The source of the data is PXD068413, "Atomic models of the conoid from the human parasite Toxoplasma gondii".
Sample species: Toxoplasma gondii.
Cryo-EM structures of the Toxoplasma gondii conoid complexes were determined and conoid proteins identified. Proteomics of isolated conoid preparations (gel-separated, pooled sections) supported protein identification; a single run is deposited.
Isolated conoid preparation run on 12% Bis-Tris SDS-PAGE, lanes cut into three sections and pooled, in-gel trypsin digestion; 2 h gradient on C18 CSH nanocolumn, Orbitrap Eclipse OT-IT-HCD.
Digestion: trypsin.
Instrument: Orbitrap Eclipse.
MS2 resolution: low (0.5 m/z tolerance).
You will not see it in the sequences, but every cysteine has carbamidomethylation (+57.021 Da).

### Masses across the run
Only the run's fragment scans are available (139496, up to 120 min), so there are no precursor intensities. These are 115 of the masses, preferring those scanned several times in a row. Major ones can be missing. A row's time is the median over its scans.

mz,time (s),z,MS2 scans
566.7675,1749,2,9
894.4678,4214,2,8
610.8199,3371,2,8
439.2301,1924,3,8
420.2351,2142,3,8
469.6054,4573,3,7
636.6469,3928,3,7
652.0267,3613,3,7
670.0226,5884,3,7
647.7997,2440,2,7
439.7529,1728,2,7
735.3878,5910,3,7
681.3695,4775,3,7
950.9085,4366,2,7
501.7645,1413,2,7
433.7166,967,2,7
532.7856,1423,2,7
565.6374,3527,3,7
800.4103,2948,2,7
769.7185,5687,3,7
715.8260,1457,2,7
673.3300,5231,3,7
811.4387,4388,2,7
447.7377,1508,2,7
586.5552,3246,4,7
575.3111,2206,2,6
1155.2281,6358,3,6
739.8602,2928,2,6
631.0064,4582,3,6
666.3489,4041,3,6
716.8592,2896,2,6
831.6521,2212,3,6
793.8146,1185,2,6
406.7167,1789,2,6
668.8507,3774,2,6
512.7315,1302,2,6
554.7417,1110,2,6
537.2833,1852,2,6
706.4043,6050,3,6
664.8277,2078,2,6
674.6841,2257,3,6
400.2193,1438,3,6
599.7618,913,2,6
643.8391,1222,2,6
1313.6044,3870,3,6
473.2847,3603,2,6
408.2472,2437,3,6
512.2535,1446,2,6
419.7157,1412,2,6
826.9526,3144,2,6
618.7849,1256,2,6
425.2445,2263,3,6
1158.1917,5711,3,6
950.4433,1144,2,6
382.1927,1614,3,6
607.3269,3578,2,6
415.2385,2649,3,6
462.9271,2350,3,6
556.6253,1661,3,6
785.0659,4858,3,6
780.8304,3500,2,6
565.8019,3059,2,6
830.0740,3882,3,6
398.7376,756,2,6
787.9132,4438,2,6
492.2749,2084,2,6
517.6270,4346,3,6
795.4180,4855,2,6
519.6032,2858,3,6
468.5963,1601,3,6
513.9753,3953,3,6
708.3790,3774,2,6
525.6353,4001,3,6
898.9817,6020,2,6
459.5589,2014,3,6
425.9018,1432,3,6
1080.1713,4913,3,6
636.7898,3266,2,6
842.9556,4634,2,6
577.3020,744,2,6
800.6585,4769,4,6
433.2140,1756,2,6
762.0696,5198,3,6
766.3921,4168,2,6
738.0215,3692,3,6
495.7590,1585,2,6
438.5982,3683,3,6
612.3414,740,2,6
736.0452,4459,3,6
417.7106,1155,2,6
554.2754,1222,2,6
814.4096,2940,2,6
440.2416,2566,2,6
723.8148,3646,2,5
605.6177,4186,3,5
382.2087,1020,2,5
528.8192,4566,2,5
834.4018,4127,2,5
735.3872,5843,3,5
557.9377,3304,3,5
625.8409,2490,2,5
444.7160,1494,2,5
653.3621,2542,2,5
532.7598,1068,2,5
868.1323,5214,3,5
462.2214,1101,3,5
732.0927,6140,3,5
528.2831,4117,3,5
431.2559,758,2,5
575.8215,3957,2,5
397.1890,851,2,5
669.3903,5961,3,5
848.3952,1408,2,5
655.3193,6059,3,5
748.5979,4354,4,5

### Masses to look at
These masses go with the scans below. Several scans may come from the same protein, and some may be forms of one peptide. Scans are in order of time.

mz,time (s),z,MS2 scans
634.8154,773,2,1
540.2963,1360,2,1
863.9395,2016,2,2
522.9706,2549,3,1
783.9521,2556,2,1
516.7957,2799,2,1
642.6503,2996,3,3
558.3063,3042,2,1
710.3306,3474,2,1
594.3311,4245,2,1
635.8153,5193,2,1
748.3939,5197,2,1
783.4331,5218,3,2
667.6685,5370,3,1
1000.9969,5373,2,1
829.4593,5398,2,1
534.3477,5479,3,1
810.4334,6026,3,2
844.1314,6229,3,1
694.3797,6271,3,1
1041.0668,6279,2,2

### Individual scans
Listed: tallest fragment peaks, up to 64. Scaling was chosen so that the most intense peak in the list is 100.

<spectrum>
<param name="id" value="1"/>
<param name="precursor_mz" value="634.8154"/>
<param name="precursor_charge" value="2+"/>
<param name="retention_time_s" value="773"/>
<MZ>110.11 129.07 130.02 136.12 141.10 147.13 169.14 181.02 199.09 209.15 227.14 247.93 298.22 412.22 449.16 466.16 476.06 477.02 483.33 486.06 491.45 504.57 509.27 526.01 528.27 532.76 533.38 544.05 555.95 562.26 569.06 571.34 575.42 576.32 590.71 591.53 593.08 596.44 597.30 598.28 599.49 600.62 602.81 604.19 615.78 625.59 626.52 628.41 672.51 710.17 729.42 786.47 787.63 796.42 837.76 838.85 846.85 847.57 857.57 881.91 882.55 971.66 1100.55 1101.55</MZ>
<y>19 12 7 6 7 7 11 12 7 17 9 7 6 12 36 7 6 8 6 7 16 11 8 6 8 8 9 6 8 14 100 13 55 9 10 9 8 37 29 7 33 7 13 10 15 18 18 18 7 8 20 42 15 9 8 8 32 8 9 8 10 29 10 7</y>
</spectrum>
ID: APENAGGPANAATK
Assignment confidence: 0.99
Close rivals: none found
Identified fragments: 129.07 -> y1-H2O, 141.10 -> a2, 147.13 -> y1, 169.14 -> b2, 298.22 -> b3, 412.22 -> b4, 466.16 -> b5-NH3, 483.33 -> b5, 575.42 -> y6, 576.32 -> y6 isotope, 597.30 -> b7, 598.28 -> b7 isotope, 599.49 -> y13++, 672.51 -> y7, 729.42 -> y8, 786.47 -> y9, 787.63 -> y9 isotope, 857.57 -> y10, 971.66 -> y11, 1100.55 -> y12, 1101.55 -> y12 isotope

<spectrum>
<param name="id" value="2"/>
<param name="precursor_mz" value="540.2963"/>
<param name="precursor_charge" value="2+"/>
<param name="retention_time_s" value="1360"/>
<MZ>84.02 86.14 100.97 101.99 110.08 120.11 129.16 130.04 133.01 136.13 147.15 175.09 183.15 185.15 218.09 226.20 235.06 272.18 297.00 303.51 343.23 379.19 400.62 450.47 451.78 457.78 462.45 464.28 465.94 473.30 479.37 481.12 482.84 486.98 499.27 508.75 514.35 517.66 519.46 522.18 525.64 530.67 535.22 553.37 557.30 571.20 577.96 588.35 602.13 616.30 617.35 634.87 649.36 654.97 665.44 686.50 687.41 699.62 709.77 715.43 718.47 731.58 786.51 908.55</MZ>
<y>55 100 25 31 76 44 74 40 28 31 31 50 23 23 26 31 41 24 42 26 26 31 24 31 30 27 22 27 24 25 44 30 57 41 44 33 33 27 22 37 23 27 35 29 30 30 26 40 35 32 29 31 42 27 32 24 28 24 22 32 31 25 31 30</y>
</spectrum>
ID: DRVSSAVAFK
Assignment confidence: 0.99
Close rivals: none found
Identified fragments: 120.11 -> immonium F, 129.16 -> y1-H2O, 147.15 -> y1, 272.18 -> b2, 343.23 -> a3, 464.28 -> y4, 482.84 -> y9++, 535.22 -> y5, 616.30 -> b6, 687.41 -> a7, 715.43 -> b7, 786.51 -> b8

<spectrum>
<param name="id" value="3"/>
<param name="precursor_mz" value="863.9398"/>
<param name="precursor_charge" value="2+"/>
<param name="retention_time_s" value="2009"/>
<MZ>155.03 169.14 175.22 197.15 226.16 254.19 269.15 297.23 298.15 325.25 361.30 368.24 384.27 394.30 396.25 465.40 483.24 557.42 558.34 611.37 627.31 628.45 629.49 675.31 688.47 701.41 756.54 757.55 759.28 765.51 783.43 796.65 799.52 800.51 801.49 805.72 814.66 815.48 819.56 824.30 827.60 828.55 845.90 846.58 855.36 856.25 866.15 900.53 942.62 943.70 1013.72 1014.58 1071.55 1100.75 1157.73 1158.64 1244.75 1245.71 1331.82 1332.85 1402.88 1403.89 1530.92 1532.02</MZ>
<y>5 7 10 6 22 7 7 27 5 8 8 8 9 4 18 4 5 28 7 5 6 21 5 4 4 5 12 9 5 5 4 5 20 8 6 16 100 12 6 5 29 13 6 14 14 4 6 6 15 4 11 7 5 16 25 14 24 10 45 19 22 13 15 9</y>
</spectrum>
ID: VPGAASSGSADAQAPVSVR
Assignment confidence: 0.99
Close rivals: none found
Identified fragments: 169.14 -> a2, 175.22 -> y1, 197.15 -> b2, 226.16 -> a3, 254.19 -> b3, 297.23 -> a4, 325.25 -> b4, 361.30 -> y3, 396.25 -> b5, 465.40 -> b6-H2O, 483.24 -> b6, 557.42 -> y5, 558.34 -> y5 isotope, 627.31 -> b8, 628.45 -> y6, 629.49 -> y6 isotope, 756.54 -> y7, 805.72 -> y18-H2O++, 814.66 -> y18++, 827.60 -> y8, 828.55 -> y8 isotope, 855.36 -> precursor-H2O++, 900.53 -> b11, 942.62 -> y9, 943.70 -> y9 isotope, 1013.72 -> y10, 1014.58 -> y10 isotope, 1071.55 -> a13, 1100.75 -> y11, 1157.73 -> y12, 1158.64 -> y12 isotope, 1244.75 -> y13, 1245.71 -> y13 isotope, 1331.82 -> y14, 1332.85 -> y14 isotope, 1402.88 -> y15, 1403.89 -> y15 isotope, 1530.92 -> y17, 1532.02 -> y17 isotope

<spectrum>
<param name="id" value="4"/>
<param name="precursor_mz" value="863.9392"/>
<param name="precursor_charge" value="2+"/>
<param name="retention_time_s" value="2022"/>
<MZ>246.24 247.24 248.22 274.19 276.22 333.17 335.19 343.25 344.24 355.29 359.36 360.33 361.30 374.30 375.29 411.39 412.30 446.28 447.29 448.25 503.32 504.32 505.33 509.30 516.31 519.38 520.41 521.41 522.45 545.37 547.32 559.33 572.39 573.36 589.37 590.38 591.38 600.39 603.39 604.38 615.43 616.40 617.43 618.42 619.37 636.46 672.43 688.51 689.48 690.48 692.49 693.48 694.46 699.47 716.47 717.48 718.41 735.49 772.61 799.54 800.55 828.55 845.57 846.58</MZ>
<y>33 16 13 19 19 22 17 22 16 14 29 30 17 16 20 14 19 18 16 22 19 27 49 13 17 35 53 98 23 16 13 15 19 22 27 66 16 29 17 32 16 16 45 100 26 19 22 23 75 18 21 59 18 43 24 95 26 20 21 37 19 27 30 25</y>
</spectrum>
ID: VPGAASSGSADAQAPVSVR
Assignment confidence: 0.45
Close rivals: anything else - 0.55
Identified fragments: 274.19 -> y2, 343.25 -> y3-H2O

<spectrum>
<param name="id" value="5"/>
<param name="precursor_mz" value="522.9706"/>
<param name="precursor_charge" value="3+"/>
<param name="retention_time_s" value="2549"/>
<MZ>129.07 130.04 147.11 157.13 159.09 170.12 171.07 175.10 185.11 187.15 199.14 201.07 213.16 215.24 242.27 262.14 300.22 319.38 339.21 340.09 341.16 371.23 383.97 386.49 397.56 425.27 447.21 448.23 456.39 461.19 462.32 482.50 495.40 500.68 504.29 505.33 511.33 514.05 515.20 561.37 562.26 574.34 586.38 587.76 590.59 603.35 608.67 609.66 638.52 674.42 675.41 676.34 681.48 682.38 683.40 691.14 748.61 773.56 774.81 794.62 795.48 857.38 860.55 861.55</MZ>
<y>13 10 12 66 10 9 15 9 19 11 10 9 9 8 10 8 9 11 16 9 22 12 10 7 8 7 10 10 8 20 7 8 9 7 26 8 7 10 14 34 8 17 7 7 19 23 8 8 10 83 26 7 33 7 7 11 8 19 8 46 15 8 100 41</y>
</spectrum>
ID: ADLRPQIVAVGQTAK
Assignment confidence: 0.99
Close rivals: none found
Identified fragments: 147.11 -> y1, 159.09 -> a2, 187.15 -> b2, 300.22 -> b3, 319.38 -> y3, 447.21 -> y4, 456.39 -> b4, 504.29 -> y5, 505.33 -> y5 isotope, 586.38 -> y6-NH3, 603.35 -> y6, 674.42 -> y7, 681.48 -> b6, 682.38 -> b6 isotope, 691.14 -> y13++, 748.61 -> y14++, 773.56 -> y8, 794.62 -> b7, 795.48 -> b7 isotope

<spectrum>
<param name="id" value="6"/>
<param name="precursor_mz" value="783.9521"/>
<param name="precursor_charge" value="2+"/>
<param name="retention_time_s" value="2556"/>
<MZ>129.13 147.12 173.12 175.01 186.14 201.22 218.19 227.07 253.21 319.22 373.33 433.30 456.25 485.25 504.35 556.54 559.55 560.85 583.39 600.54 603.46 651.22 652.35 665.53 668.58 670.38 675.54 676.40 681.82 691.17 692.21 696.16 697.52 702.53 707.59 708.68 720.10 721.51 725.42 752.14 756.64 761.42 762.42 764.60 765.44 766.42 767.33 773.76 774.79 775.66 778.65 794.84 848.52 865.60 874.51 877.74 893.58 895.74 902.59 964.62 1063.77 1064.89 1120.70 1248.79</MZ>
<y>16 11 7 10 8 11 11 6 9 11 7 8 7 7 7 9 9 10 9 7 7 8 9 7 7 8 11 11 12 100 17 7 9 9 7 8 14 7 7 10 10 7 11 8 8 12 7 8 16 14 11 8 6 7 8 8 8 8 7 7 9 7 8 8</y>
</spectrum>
The same neutral mass as scan 5, at another charge and at about the same time. Recurring here: scan 5's b4, y1, y3, y5, y6 and y13++.
ID: ADLRPQIVAVGQTAK
Assignment confidence: 0.98
Close rivals: none found
Identified fragments: 129.13 -> y1-H2O, 147.12 -> y1, 201.22 -> y2-NH3, 218.19 -> y2, 319.22 -> y3, 456.25 -> b4, 504.35 -> y5, 556.54 -> y11++, 560.85 -> b11++, 603.46 -> y6, 675.54 -> b13++, 691.17 -> y13++, 774.79 -> precursor-H2O++, 865.60 -> a8, 893.58 -> b8, 964.62 -> b9, 1063.77 -> b10, 1064.89 -> b10 isotope, 1120.70 -> b11, 1248.79 -> b12

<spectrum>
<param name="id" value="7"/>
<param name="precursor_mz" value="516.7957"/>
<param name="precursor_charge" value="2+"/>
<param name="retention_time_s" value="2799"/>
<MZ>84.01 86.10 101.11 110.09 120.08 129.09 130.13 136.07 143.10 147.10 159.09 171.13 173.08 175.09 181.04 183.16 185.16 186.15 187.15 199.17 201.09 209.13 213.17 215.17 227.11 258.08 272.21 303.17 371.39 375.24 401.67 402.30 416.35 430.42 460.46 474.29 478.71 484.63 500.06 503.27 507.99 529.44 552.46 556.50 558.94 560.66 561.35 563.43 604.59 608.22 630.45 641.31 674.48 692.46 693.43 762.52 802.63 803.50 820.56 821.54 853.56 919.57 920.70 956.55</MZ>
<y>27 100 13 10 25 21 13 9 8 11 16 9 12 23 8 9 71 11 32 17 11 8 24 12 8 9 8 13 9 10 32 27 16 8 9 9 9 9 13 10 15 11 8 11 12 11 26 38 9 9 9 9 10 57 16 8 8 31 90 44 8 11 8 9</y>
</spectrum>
ID: LVQEFLQR
Assignment confidence: 0.99
Close rivals: none found
Identified fragments: 120.08 -> immonium F, 175.09 -> y1, 185.16 -> a2, 213.17 -> b2, 303.17 -> y2, 416.35 -> y3, 460.46 -> y7++, 507.99 -> precursor-H2O++, 563.43 -> y4, 674.48 -> y5-H2O, 692.46 -> y5, 693.43 -> y5 isotope, 802.63 -> y6-H2O, 803.50 -> y6-NH3, 820.56 -> y6, 821.54 -> y6 isotope, 919.57 -> y7, 920.70 -> y7 isotope

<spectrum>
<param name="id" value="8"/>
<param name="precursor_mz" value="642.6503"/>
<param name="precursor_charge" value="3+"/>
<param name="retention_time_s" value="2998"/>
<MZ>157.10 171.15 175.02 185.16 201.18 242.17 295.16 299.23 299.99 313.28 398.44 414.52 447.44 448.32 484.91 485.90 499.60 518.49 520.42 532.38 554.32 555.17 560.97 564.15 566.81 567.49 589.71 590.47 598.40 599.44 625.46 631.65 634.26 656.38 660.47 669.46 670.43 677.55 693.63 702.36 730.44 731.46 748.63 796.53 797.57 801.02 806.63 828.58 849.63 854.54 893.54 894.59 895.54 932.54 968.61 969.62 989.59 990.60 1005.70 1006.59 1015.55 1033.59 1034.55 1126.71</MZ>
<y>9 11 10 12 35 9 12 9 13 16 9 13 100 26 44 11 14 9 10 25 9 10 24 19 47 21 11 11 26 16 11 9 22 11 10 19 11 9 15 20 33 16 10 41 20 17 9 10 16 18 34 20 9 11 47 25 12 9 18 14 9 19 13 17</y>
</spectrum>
ID: DLPSQTSASAPSDHPLFR
Assignment confidence: 0.99
Close rivals: none found
Identified fragments: 157.10 -> y1-H2O, 175.02 -> y1, 201.18 -> a2, 484.91 -> y8++, 520.42 -> y9++, 532.38 -> y4, 564.15 -> y10++, 566.81 -> y16+++, 625.46 -> b6-NH3, 669.46 -> y5, 670.43 -> y5 isotope, 693.63 -> y13++, 801.02 -> y15++, 849.63 -> y16++, 854.54 -> y7-NH3, 968.61 -> y8, 969.62 -> y8 isotope, 1126.71 -> y10

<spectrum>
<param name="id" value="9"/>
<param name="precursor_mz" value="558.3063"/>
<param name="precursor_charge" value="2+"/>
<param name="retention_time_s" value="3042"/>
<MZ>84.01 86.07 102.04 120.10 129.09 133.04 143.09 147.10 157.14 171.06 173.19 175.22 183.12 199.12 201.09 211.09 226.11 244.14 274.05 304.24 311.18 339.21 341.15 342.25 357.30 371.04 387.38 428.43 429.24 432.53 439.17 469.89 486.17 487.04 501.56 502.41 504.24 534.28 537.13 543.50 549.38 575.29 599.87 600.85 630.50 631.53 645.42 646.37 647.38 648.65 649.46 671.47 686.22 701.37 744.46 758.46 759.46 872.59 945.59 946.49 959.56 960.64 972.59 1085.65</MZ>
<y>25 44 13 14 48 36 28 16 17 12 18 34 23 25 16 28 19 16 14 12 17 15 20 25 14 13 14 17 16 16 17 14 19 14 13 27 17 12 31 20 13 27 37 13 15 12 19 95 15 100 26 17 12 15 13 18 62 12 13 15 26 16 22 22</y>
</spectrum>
ID: GVSLLAAAEER
Assignment confidence: 0.99
Close rivals: none found
Identified fragments: 86.07 -> immonium L/I, 129.09 -> a2, 157.14 -> b2, 175.22 -> y1, 226.11 -> b3-H2O, 244.14 -> b3, 304.24 -> y2, 339.21 -> b4-H2O, 357.30 -> b4, 504.24 -> y4, 549.38 -> precursor-H2O++, 575.29 -> y5, 646.37 -> y6, 647.38 -> y6 isotope, 759.46 -> y7, 872.59 -> y8, 959.56 -> y9, 960.64 -> y9 isotope

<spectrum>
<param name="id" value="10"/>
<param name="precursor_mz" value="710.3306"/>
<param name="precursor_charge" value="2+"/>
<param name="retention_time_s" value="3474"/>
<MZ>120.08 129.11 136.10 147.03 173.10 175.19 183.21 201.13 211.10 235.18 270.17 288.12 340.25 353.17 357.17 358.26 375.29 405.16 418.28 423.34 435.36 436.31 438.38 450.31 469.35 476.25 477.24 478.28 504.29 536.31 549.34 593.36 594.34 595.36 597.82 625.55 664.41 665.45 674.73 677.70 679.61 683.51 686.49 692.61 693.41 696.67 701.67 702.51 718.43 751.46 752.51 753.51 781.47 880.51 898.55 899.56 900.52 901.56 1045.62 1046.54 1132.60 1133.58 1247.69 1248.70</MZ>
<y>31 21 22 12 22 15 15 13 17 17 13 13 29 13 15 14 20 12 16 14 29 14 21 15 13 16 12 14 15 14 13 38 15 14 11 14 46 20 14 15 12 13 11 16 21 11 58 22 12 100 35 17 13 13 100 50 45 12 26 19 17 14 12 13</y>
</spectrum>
ID: ATDSFFSAGTPYR
Assignment confidence: 0.99
Close rivals: none found
Identified fragments: 120.08 -> immonium F, 136.10 -> immonium Y, 173.10 -> b2, 175.19 -> y1, 270.17 -> b3-H2O, 288.12 -> b3, 357.17 -> b4-H2O, 375.29 -> b4, 418.28 -> y3-NH3, 435.36 -> y3, 504.29 -> b5-H2O, 536.31 -> y4, 593.36 -> y5, 594.34 -> y5 isotope, 664.41 -> y6, 665.45 -> y6 isotope, 701.67 -> precursor-H2O++, 751.46 -> y7, 752.51 -> y7 isotope, 880.51 -> y8-H2O, 898.55 -> y8, 899.56 -> y8 isotope, 1045.62 -> y9, 1046.54 -> y9 isotope, 1132.60 -> y10, 1133.58 -> y10 isotope, 1247.69 -> y11

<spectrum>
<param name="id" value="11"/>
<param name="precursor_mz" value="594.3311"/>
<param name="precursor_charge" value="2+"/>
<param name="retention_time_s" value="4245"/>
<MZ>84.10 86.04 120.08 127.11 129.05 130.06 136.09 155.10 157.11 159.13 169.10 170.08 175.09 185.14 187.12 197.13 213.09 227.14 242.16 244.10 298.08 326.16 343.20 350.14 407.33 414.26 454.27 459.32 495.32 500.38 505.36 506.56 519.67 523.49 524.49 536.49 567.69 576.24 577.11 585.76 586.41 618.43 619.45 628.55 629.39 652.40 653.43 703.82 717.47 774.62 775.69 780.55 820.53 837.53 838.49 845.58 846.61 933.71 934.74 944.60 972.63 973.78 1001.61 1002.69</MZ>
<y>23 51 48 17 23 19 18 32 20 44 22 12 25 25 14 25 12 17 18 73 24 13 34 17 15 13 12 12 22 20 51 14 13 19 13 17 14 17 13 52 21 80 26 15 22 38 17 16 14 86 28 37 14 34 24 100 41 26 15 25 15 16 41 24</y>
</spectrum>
ID: WGVAGVLGSVSR
Assignment confidence: 0.99
Close rivals: none found
Identified fragments: 86.04 -> immonium L/I, 157.11 -> y1-H2O, 175.09 -> y1, 244.10 -> b2, 343.20 -> b3, 414.26 -> b4, 505.36 -> y5, 585.76 -> precursor-H2O++, 618.43 -> y6, 619.45 -> y6 isotope, 717.47 -> y7, 774.62 -> y8, 775.69 -> y8 isotope, 845.58 -> y9, 846.61 -> y9 isotope, 944.60 -> y10, 1001.61 -> y11, 1002.69 -> y11 isotope

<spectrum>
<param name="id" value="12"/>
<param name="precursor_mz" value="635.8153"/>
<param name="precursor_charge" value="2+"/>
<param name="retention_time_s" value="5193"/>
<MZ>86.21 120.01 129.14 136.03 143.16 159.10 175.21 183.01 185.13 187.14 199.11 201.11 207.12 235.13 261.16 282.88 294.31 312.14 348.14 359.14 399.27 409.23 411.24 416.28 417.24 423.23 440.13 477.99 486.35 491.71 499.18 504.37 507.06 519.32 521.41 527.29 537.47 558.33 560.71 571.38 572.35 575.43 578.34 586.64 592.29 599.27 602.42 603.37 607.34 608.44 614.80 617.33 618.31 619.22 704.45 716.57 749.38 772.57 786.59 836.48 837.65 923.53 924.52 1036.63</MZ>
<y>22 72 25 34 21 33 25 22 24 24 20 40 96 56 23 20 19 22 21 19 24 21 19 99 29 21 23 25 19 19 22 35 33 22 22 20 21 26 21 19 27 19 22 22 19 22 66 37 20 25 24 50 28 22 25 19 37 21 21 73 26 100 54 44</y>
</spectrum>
ID: SFLSSFWPSGR
Assignment confidence: 0.99
Close rivals: none found
Identified fragments: 86.21 -> immonium L/I, 120.01 -> immonium F, 159.10 -> immonium W, 175.21 -> y1, 207.12 -> a2, 235.13 -> b2, 348.14 -> b3, 399.27 -> y4-NH3, 416.28 -> y4, 602.42 -> y5, 749.38 -> y6, 836.48 -> y7, 837.65 -> y7 isotope, 923.53 -> y8, 924.52 -> y8 isotope, 1036.63 -> y9

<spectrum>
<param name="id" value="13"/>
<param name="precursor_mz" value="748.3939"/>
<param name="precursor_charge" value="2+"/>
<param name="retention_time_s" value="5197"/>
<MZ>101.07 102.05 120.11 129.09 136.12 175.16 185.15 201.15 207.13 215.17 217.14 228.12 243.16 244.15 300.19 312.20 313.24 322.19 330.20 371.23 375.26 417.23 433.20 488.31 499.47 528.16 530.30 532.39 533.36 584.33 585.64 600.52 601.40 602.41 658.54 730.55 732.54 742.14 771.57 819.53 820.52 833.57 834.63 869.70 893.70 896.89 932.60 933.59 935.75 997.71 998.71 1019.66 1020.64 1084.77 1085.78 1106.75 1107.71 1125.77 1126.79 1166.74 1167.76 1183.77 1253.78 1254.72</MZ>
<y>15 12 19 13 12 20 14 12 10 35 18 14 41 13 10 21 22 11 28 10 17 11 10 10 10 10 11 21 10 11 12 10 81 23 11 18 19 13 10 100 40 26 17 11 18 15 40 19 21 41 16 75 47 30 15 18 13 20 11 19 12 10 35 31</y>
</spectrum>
ID: LESFSLAFPESLR
Assignment confidence: 0.99
Close rivals: none found
Identified fragments: 120.11 -> immonium F, 175.16 -> y1, 215.17 -> a2, 243.16 -> b2, 312.20 -> b3-H2O, 330.20 -> b3, 375.26 -> y3, 584.33 -> y5-NH3, 601.40 -> y5, 602.41 -> y5 isotope, 730.55 -> b7-H2O or y6-H2O, 819.53 -> y7, 820.52 -> y7 isotope, 932.60 -> y8, 933.59 -> y8 isotope, 1019.66 -> y9, 1020.64 -> y9 isotope, 1166.74 -> y10, 1167.76 -> y10 isotope, 1253.78 -> y11, 1254.72 -> y11 isotope

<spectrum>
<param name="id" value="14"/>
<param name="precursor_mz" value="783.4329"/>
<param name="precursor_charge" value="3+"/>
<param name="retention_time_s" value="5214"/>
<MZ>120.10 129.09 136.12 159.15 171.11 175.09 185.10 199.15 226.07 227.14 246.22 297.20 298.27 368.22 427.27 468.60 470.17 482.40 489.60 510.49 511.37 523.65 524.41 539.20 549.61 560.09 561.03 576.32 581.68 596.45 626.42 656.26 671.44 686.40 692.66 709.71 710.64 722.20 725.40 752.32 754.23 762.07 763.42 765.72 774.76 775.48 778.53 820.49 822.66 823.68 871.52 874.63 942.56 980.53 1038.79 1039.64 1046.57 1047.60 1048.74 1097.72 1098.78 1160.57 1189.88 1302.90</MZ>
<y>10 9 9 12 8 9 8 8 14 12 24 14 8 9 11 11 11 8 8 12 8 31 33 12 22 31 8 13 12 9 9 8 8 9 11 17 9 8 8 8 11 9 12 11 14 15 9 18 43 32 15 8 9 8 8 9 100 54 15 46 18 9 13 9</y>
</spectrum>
ID: KALLAVLLPQAALPEEDASGDAR
Assignment confidence: 0.99
Close rivals: none found
Identified fragments: 175.09 -> y1, 246.22 -> y2, 524.41 -> b10++, 560.09 -> b11++, 576.32 -> y6, 596.45 -> b6, 709.71 -> b7, 710.64 -> b7 isotope, 820.49 -> y8 or y16++, 822.66 -> b8, 1046.57 -> y10, 1047.60 -> y10 isotope, 1189.88 -> b12, 1302.90 -> b13

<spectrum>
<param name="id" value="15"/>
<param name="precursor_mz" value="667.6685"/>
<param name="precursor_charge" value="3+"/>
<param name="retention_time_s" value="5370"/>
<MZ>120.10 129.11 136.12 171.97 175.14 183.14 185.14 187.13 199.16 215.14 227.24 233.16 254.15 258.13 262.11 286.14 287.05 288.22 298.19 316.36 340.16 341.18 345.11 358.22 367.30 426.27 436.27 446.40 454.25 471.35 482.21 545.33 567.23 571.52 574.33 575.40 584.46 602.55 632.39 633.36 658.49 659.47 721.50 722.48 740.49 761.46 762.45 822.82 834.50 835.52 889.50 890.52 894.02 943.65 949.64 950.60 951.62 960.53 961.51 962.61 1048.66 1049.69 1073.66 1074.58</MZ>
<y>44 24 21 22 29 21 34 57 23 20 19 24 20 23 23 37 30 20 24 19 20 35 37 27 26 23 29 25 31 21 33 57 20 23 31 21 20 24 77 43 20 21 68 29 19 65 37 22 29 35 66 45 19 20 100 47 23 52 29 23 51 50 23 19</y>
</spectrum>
ID: GNDALLLACLAQESPCLR
Assignment confidence: 0.99
Close rivals: none found
Identified fragments: 175.14 -> y1, 288.22 -> y2, 340.16 -> b4-H2O, 341.18 -> b4-NH3, 358.22 -> b4, 454.25 -> b5-NH3, 471.35 -> b5, 545.33 -> y4, 584.46 -> b6, 632.39 -> y5, 740.49 -> a8, 761.46 -> y6, 762.45 -> y6 isotope, 822.82 -> y14++, 889.50 -> y7, 890.52 -> y7 isotope, 960.53 -> y8, 961.51 -> y8 isotope, 1073.66 -> y9, 1074.58 -> y9 isotope

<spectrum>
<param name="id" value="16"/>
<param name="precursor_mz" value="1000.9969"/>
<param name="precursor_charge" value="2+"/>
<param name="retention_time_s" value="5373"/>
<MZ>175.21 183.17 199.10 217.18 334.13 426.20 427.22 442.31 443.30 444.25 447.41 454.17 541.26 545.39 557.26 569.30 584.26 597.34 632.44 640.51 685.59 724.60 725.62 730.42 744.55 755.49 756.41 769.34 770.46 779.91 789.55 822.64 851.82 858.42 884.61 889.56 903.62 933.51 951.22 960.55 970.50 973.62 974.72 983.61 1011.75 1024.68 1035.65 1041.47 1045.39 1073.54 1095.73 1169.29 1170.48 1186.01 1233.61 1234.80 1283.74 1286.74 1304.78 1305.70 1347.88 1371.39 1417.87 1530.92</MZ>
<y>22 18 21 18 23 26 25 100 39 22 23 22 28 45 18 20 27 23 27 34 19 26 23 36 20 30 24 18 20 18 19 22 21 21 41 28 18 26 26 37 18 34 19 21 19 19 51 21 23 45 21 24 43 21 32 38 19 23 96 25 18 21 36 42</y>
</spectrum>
The same neutral mass as scan 15, in a different charge state and at about the same time. Recurring here: scan 15's b6, y1, y4, y5, y7, y8, y9 and y14++.
ID: GNDALLLACLAQESPCLR
Assignment confidence: 0.99
Close rivals: none found
Identified fragments: 175.21 -> y1, 454.17 -> b5-NH3, 545.39 -> y4, 584.26 -> b6, 632.44 -> y5, 822.64 -> y14++, 889.56 -> y7, 960.55 -> y8, 1024.68 -> b10-NH3, 1041.47 -> b10, 1073.54 -> y9, 1095.73 -> b11-NH3, 1233.61 -> y10, 1286.74 -> y11-H2O, 1304.78 -> y11, 1305.70 -> y11 isotope, 1417.87 -> y12, 1530.92 -> y13

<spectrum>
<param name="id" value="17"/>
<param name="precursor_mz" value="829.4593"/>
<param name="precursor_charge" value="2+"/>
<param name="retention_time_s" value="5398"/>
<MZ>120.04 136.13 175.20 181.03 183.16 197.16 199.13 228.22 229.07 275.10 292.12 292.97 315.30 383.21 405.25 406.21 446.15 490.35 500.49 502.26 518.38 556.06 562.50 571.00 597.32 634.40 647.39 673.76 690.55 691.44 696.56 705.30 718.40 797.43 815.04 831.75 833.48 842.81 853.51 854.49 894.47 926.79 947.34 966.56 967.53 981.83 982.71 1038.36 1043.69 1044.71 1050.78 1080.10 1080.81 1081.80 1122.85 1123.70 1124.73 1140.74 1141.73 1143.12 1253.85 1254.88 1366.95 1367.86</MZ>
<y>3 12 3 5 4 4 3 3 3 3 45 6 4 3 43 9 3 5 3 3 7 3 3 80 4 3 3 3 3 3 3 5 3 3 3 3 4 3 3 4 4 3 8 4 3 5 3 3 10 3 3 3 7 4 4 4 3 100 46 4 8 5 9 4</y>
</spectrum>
ID: YQLLPPLQALCVSR
Assignment confidence: 0.99
Close rivals: none found
Identified fragments: 175.20 -> y1, 275.10 -> b2-NH3, 292.12 -> b2, 405.25 -> b3, 406.21 -> b3 isotope, 490.35 -> a4, 500.49 -> b4-H2O, 518.38 -> b4, 571.00 -> y10++, 597.32 -> b5-H2O, 634.40 -> y5, 705.30 -> y6, 833.48 -> y7, 1043.69 -> y9, 1044.71 -> y9 isotope, 1123.70 -> y10-NH3, 1124.73 -> y10-NH3 isotope, 1140.74 -> y10, 1141.73 -> y10 isotope, 1253.85 -> y11, 1254.88 -> y11 isotope, 1366.95 -> y12, 1367.86 -> y12 isotope

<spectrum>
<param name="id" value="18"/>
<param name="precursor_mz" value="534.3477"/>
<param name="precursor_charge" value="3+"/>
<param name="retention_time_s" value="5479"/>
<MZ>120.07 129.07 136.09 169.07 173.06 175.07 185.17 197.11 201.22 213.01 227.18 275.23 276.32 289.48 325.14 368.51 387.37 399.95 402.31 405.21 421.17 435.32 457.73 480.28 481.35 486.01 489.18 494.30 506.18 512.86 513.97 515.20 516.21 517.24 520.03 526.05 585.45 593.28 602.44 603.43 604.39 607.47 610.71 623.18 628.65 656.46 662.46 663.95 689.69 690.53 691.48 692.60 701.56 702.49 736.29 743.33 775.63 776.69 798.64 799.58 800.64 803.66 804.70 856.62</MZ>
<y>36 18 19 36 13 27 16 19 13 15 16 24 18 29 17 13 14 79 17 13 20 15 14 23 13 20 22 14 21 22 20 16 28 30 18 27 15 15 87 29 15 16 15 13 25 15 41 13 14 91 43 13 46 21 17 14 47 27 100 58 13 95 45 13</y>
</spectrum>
ID: RPLLPLLPVSLNLR
Assignment confidence: 0.99
Close rivals: none found
Identified fragments: 175.07 -> y1, 289.48 -> b5++, 399.95 -> y7++, 402.31 -> y3, 480.28 -> b4, 512.86 -> y9++, 585.45 -> y5-NH3, 602.44 -> y5, 603.43 -> y5 isotope, 690.53 -> b6, 691.48 -> b6 isotope, 701.56 -> y6, 702.49 -> y6 isotope, 798.64 -> y7, 799.58 -> y7 isotope, 803.66 -> b7, 804.70 -> b7 isotope

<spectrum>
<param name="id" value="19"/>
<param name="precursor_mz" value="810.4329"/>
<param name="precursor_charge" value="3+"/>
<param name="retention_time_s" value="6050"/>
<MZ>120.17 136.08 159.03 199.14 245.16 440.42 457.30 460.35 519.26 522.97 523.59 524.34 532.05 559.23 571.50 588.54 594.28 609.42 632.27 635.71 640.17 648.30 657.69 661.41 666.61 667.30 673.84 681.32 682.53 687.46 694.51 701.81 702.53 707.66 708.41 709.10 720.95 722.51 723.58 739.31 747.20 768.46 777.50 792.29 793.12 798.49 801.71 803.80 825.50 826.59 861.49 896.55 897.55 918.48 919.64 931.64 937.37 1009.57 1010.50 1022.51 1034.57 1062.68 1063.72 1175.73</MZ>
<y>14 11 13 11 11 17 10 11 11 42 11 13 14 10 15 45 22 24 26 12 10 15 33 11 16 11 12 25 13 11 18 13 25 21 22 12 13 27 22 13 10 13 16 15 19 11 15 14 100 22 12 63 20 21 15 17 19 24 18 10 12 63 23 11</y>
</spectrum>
ID: FPPPAVLPVSGLSSALAGSSASFGGR
Assignment confidence: 0.99
Close rivals: none found
Identified fragments: 120.17 -> immonium F, 245.16 -> b2, 522.97 -> y5 or b11-H2O++, 588.54 -> b12++, 594.28 -> y6, 609.42 -> b6, 632.27 -> b13++, 666.61 -> b14-H2O++, 681.32 -> y7, 722.51 -> b7, 768.46 -> y8, 825.50 -> y9, 826.59 -> y9 isotope, 896.55 -> y10, 897.55 -> y10 isotope, 918.48 -> b9 or b20++, 1009.57 -> y11, 1010.50 -> y11 isotope, 1062.68 -> b11, 1063.72 -> b11 isotope, 1175.73 -> b12

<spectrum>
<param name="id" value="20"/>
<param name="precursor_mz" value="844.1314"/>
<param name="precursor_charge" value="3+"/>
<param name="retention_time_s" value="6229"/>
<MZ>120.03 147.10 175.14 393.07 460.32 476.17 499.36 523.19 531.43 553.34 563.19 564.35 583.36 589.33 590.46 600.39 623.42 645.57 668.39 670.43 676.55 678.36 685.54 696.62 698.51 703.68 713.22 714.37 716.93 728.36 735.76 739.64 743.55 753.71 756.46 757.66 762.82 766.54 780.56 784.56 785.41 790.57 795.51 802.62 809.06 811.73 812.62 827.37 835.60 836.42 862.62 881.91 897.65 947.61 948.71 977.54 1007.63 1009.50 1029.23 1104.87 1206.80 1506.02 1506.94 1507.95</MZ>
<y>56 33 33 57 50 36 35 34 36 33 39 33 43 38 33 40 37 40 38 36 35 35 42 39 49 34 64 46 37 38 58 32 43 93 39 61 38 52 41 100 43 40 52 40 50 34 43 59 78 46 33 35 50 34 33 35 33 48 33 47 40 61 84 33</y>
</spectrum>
ID: QVSPSTLALQPTTSSFQLLAAIEK
Assignment confidence: 0.90
Close rivals: none found
Identified fragments: 120.03 -> immonium F, 147.10 -> y1, 460.32 -> y4, 499.36 -> b5, 531.43 -> y5, 600.39 -> b6, 753.71 -> y14++, 757.66 -> y7, 784.56 -> b8, 785.41 -> b8 isotope, 897.65 -> b9, 1206.80 -> y11, 1506.02 -> y14

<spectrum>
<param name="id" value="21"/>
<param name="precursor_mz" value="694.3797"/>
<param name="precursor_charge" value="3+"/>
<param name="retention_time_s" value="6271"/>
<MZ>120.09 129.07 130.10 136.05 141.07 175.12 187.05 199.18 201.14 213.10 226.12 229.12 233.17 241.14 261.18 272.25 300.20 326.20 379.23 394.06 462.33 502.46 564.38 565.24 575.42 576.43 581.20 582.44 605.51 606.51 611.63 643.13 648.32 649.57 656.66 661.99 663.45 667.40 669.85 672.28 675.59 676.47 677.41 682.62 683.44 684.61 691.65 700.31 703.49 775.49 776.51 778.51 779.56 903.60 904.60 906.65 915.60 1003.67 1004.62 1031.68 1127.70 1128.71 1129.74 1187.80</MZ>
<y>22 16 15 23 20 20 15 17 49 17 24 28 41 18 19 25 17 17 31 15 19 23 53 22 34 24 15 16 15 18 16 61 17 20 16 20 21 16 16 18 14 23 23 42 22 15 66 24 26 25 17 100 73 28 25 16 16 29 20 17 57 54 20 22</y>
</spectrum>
ID: LWSLEAPPPSPQPVFFLR
Assignment confidence: 0.99
Close rivals: none found
Identified fragments: 120.09 -> immonium F, 175.12 -> y1, 272.25 -> a2, 300.20 -> b2, 502.46 -> y8++, 564.38 -> y4-H2O, 565.24 -> y4-H2O isotope, 582.44 -> y4, 643.13 -> y11++, 663.45 -> y5-H2O, 691.65 -> y12++, 700.31 -> b6, 778.51 -> y6, 906.65 -> y7, 1003.67 -> y8, 1004.62 -> y8 isotope, 1187.80 -> y10

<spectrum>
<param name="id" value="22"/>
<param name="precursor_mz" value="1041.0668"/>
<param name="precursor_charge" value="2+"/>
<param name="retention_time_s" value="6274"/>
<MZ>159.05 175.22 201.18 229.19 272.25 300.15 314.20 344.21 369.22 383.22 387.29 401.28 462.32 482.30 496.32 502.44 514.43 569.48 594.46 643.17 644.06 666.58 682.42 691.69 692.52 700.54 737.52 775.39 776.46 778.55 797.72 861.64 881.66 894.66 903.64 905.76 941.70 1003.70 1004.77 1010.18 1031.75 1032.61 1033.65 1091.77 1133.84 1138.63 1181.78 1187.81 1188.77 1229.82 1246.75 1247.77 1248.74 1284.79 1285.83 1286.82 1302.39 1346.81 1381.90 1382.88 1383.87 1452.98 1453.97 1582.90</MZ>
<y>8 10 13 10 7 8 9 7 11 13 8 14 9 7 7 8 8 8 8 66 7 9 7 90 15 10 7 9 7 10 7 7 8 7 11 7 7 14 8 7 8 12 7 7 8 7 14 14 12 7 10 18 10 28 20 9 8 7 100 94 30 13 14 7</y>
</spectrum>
The same neutral mass as scan 21, in a different charge state and at about the same time. Recurring here: that scan's b2, b6, y1, y6, y8, y10, y11++ and y12++.
ID: LWSLEAPPPSPQPVFFLR
Assignment confidence: 0.99
Close rivals: none found
Identified fragments: 175.22 -> y1, 272.25 -> a2, 300.15 -> b2, 369.22 -> b3-H2O, 387.29 -> b3, 482.30 -> b4-H2O, 594.46 -> y10++, 643.17 -> y11++, 682.42 -> b6-H2O, 691.69 -> y12++, 700.54 -> b6, 778.55 -> y6, 797.72 -> b7, 894.66 -> b8, 1003.70 -> y8, 1004.77 -> y8 isotope, 1187.81 -> y10, 1188.77 -> y10 isotope, 1284.79 -> y11, 1285.83 -> y11 isotope, 1381.90 -> y12, 1382.88 -> y12 isotope, 1452.98 -> y13, 1453.97 -> y13 isotope

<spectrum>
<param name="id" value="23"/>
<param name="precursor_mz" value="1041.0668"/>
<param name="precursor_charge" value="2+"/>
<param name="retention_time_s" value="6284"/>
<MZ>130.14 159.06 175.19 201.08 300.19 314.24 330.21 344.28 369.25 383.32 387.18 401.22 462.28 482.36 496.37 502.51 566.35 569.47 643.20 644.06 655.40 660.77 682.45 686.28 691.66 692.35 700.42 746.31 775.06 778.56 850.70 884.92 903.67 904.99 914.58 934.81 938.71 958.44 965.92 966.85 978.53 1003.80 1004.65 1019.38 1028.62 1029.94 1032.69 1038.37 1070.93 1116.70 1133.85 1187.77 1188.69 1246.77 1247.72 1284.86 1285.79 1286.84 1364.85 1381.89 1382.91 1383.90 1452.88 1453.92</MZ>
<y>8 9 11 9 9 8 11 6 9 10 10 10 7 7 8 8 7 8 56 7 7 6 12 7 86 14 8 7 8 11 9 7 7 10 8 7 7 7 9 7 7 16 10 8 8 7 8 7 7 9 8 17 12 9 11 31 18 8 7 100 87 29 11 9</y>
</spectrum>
Same precursor as scan 22 and at about the same time. Shared peaks include that scan's y6, y8, y10, y11, y11++, y12, y12++ and y13.
ID: LWSLEAPPPSPQPVFFLR
Assignment confidence: 0.99
Close rivals: none found
Identified fragments: 159.06 -> immonium W, 175.19 -> y1, 300.19 -> b2, 369.25 -> b3-H2O, 387.18 -> b3, 482.36 -> b4-H2O, 643.20 -> y11++, 682.45 -> b6-H2O, 691.66 -> y12++, 700.42 -> b6, 778.56 -> y6, 1003.80 -> y8, 1004.65 -> y8 isotope, 1187.77 -> y10, 1188.69 -> y10 isotope, 1284.86 -> y11, 1364.85 -> y12-NH3, 1381.89 -> y12, 1382.91 -> y12 isotope, 1452.88 -> y13, 1453.92 -> y13 isotope

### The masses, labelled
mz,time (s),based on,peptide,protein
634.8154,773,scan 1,APENAGGPANAATK,Uncharacterized protein (S8GGR3)
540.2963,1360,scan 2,DRVSSAVAFK,Uncharacterized protein (S8GGR3)
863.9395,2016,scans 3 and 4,VPGAASSGSADAQAPVSVR,Ribosome recycling factor protein (S8F730)
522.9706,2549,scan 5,ADLRPQIVAVGQTAK,Uncharacterized protein (A0A125YND7)
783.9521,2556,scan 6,ADLRPQIVAVGQTAK,Uncharacterized protein (A0A125YND7)
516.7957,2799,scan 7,LVQEFLQR,Uncharacterized protein (S8GGR3)
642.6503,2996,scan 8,DLPSQTSASAPSDHPLFR,Uncharacterized protein (S8GGR3)
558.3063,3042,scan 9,GVSLLAAAEER,Uncharacterized protein (S8GGR3)
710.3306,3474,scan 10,ATDSFFSAGTPYR,Uncharacterized protein (A0A125YND7)
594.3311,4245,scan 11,WGVAGVLGSVSR,Uncharacterized protein (S8GGR3)
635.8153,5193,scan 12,SFLSSFWPSGR,Uncharacterized protein (S8GGR3)
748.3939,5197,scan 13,LESFSLAFPESLR,Uncharacterized protein (S8GGR3)
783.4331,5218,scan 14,KALLAVLLPQAALPEEDASGDAR,Uncharacterized protein (S8GGR3)
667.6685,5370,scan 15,GNDALLLACLAQESPCLR,Uncharacterized protein (S8GGR3)
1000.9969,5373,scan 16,GNDALLLACLAQESPCLR,Uncharacterized protein (S8GGR3)
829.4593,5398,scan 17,YQLLPPLQALCVSR,Uncharacterized protein (S8GGR3)
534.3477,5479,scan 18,RPLLPLLPVSLNLR,Uncharacterized protein (S8GGR3)
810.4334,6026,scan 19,FPPPAVLPVSGLSSALAGSSASFGGR,Uncharacterized protein (S8GGR3)
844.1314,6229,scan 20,QVSPSTLALQPTTSSFQLLAAIEK,Ribosome recycling factor protein (S8F730)
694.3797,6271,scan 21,LWSLEAPPPSPQPVFFLR,Uncharacterized protein (S8GGR3)
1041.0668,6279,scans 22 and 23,LWSLEAPPPSPQPVFFLR,Uncharacterized protein (S8GGR3)

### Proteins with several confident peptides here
- Scans 1, 2, 7, 8, 9, 11, 12, 13, 14, 15, 16, 17, 18, 19, 21, 22 and 23: 14 peptides of Uncharacterized protein (TGME49_286230, S8GGR3). These scans cover residues 82-92, 119-126, 182-195, 218-249, 309-326, 373-385, 627-638, 659-684, 748-757, 784-797, 815-825, 1260-1277 and 1476-1498 of its 2622 residues.
- Scans 3 and 20: 2 peptides of Ribosome recycling factor protein (TGME49_257980, S8F730). These scans cover residues 306-324 and 331-354 of its 468 residues. Scan 4 may belong here too.
- Scans 5, 6 and 10: 2 peptides of Uncharacterized protein (TGME49_320760, A0A125YND7). These scans cover residues 50-62 and 80-94 of its 357 residues.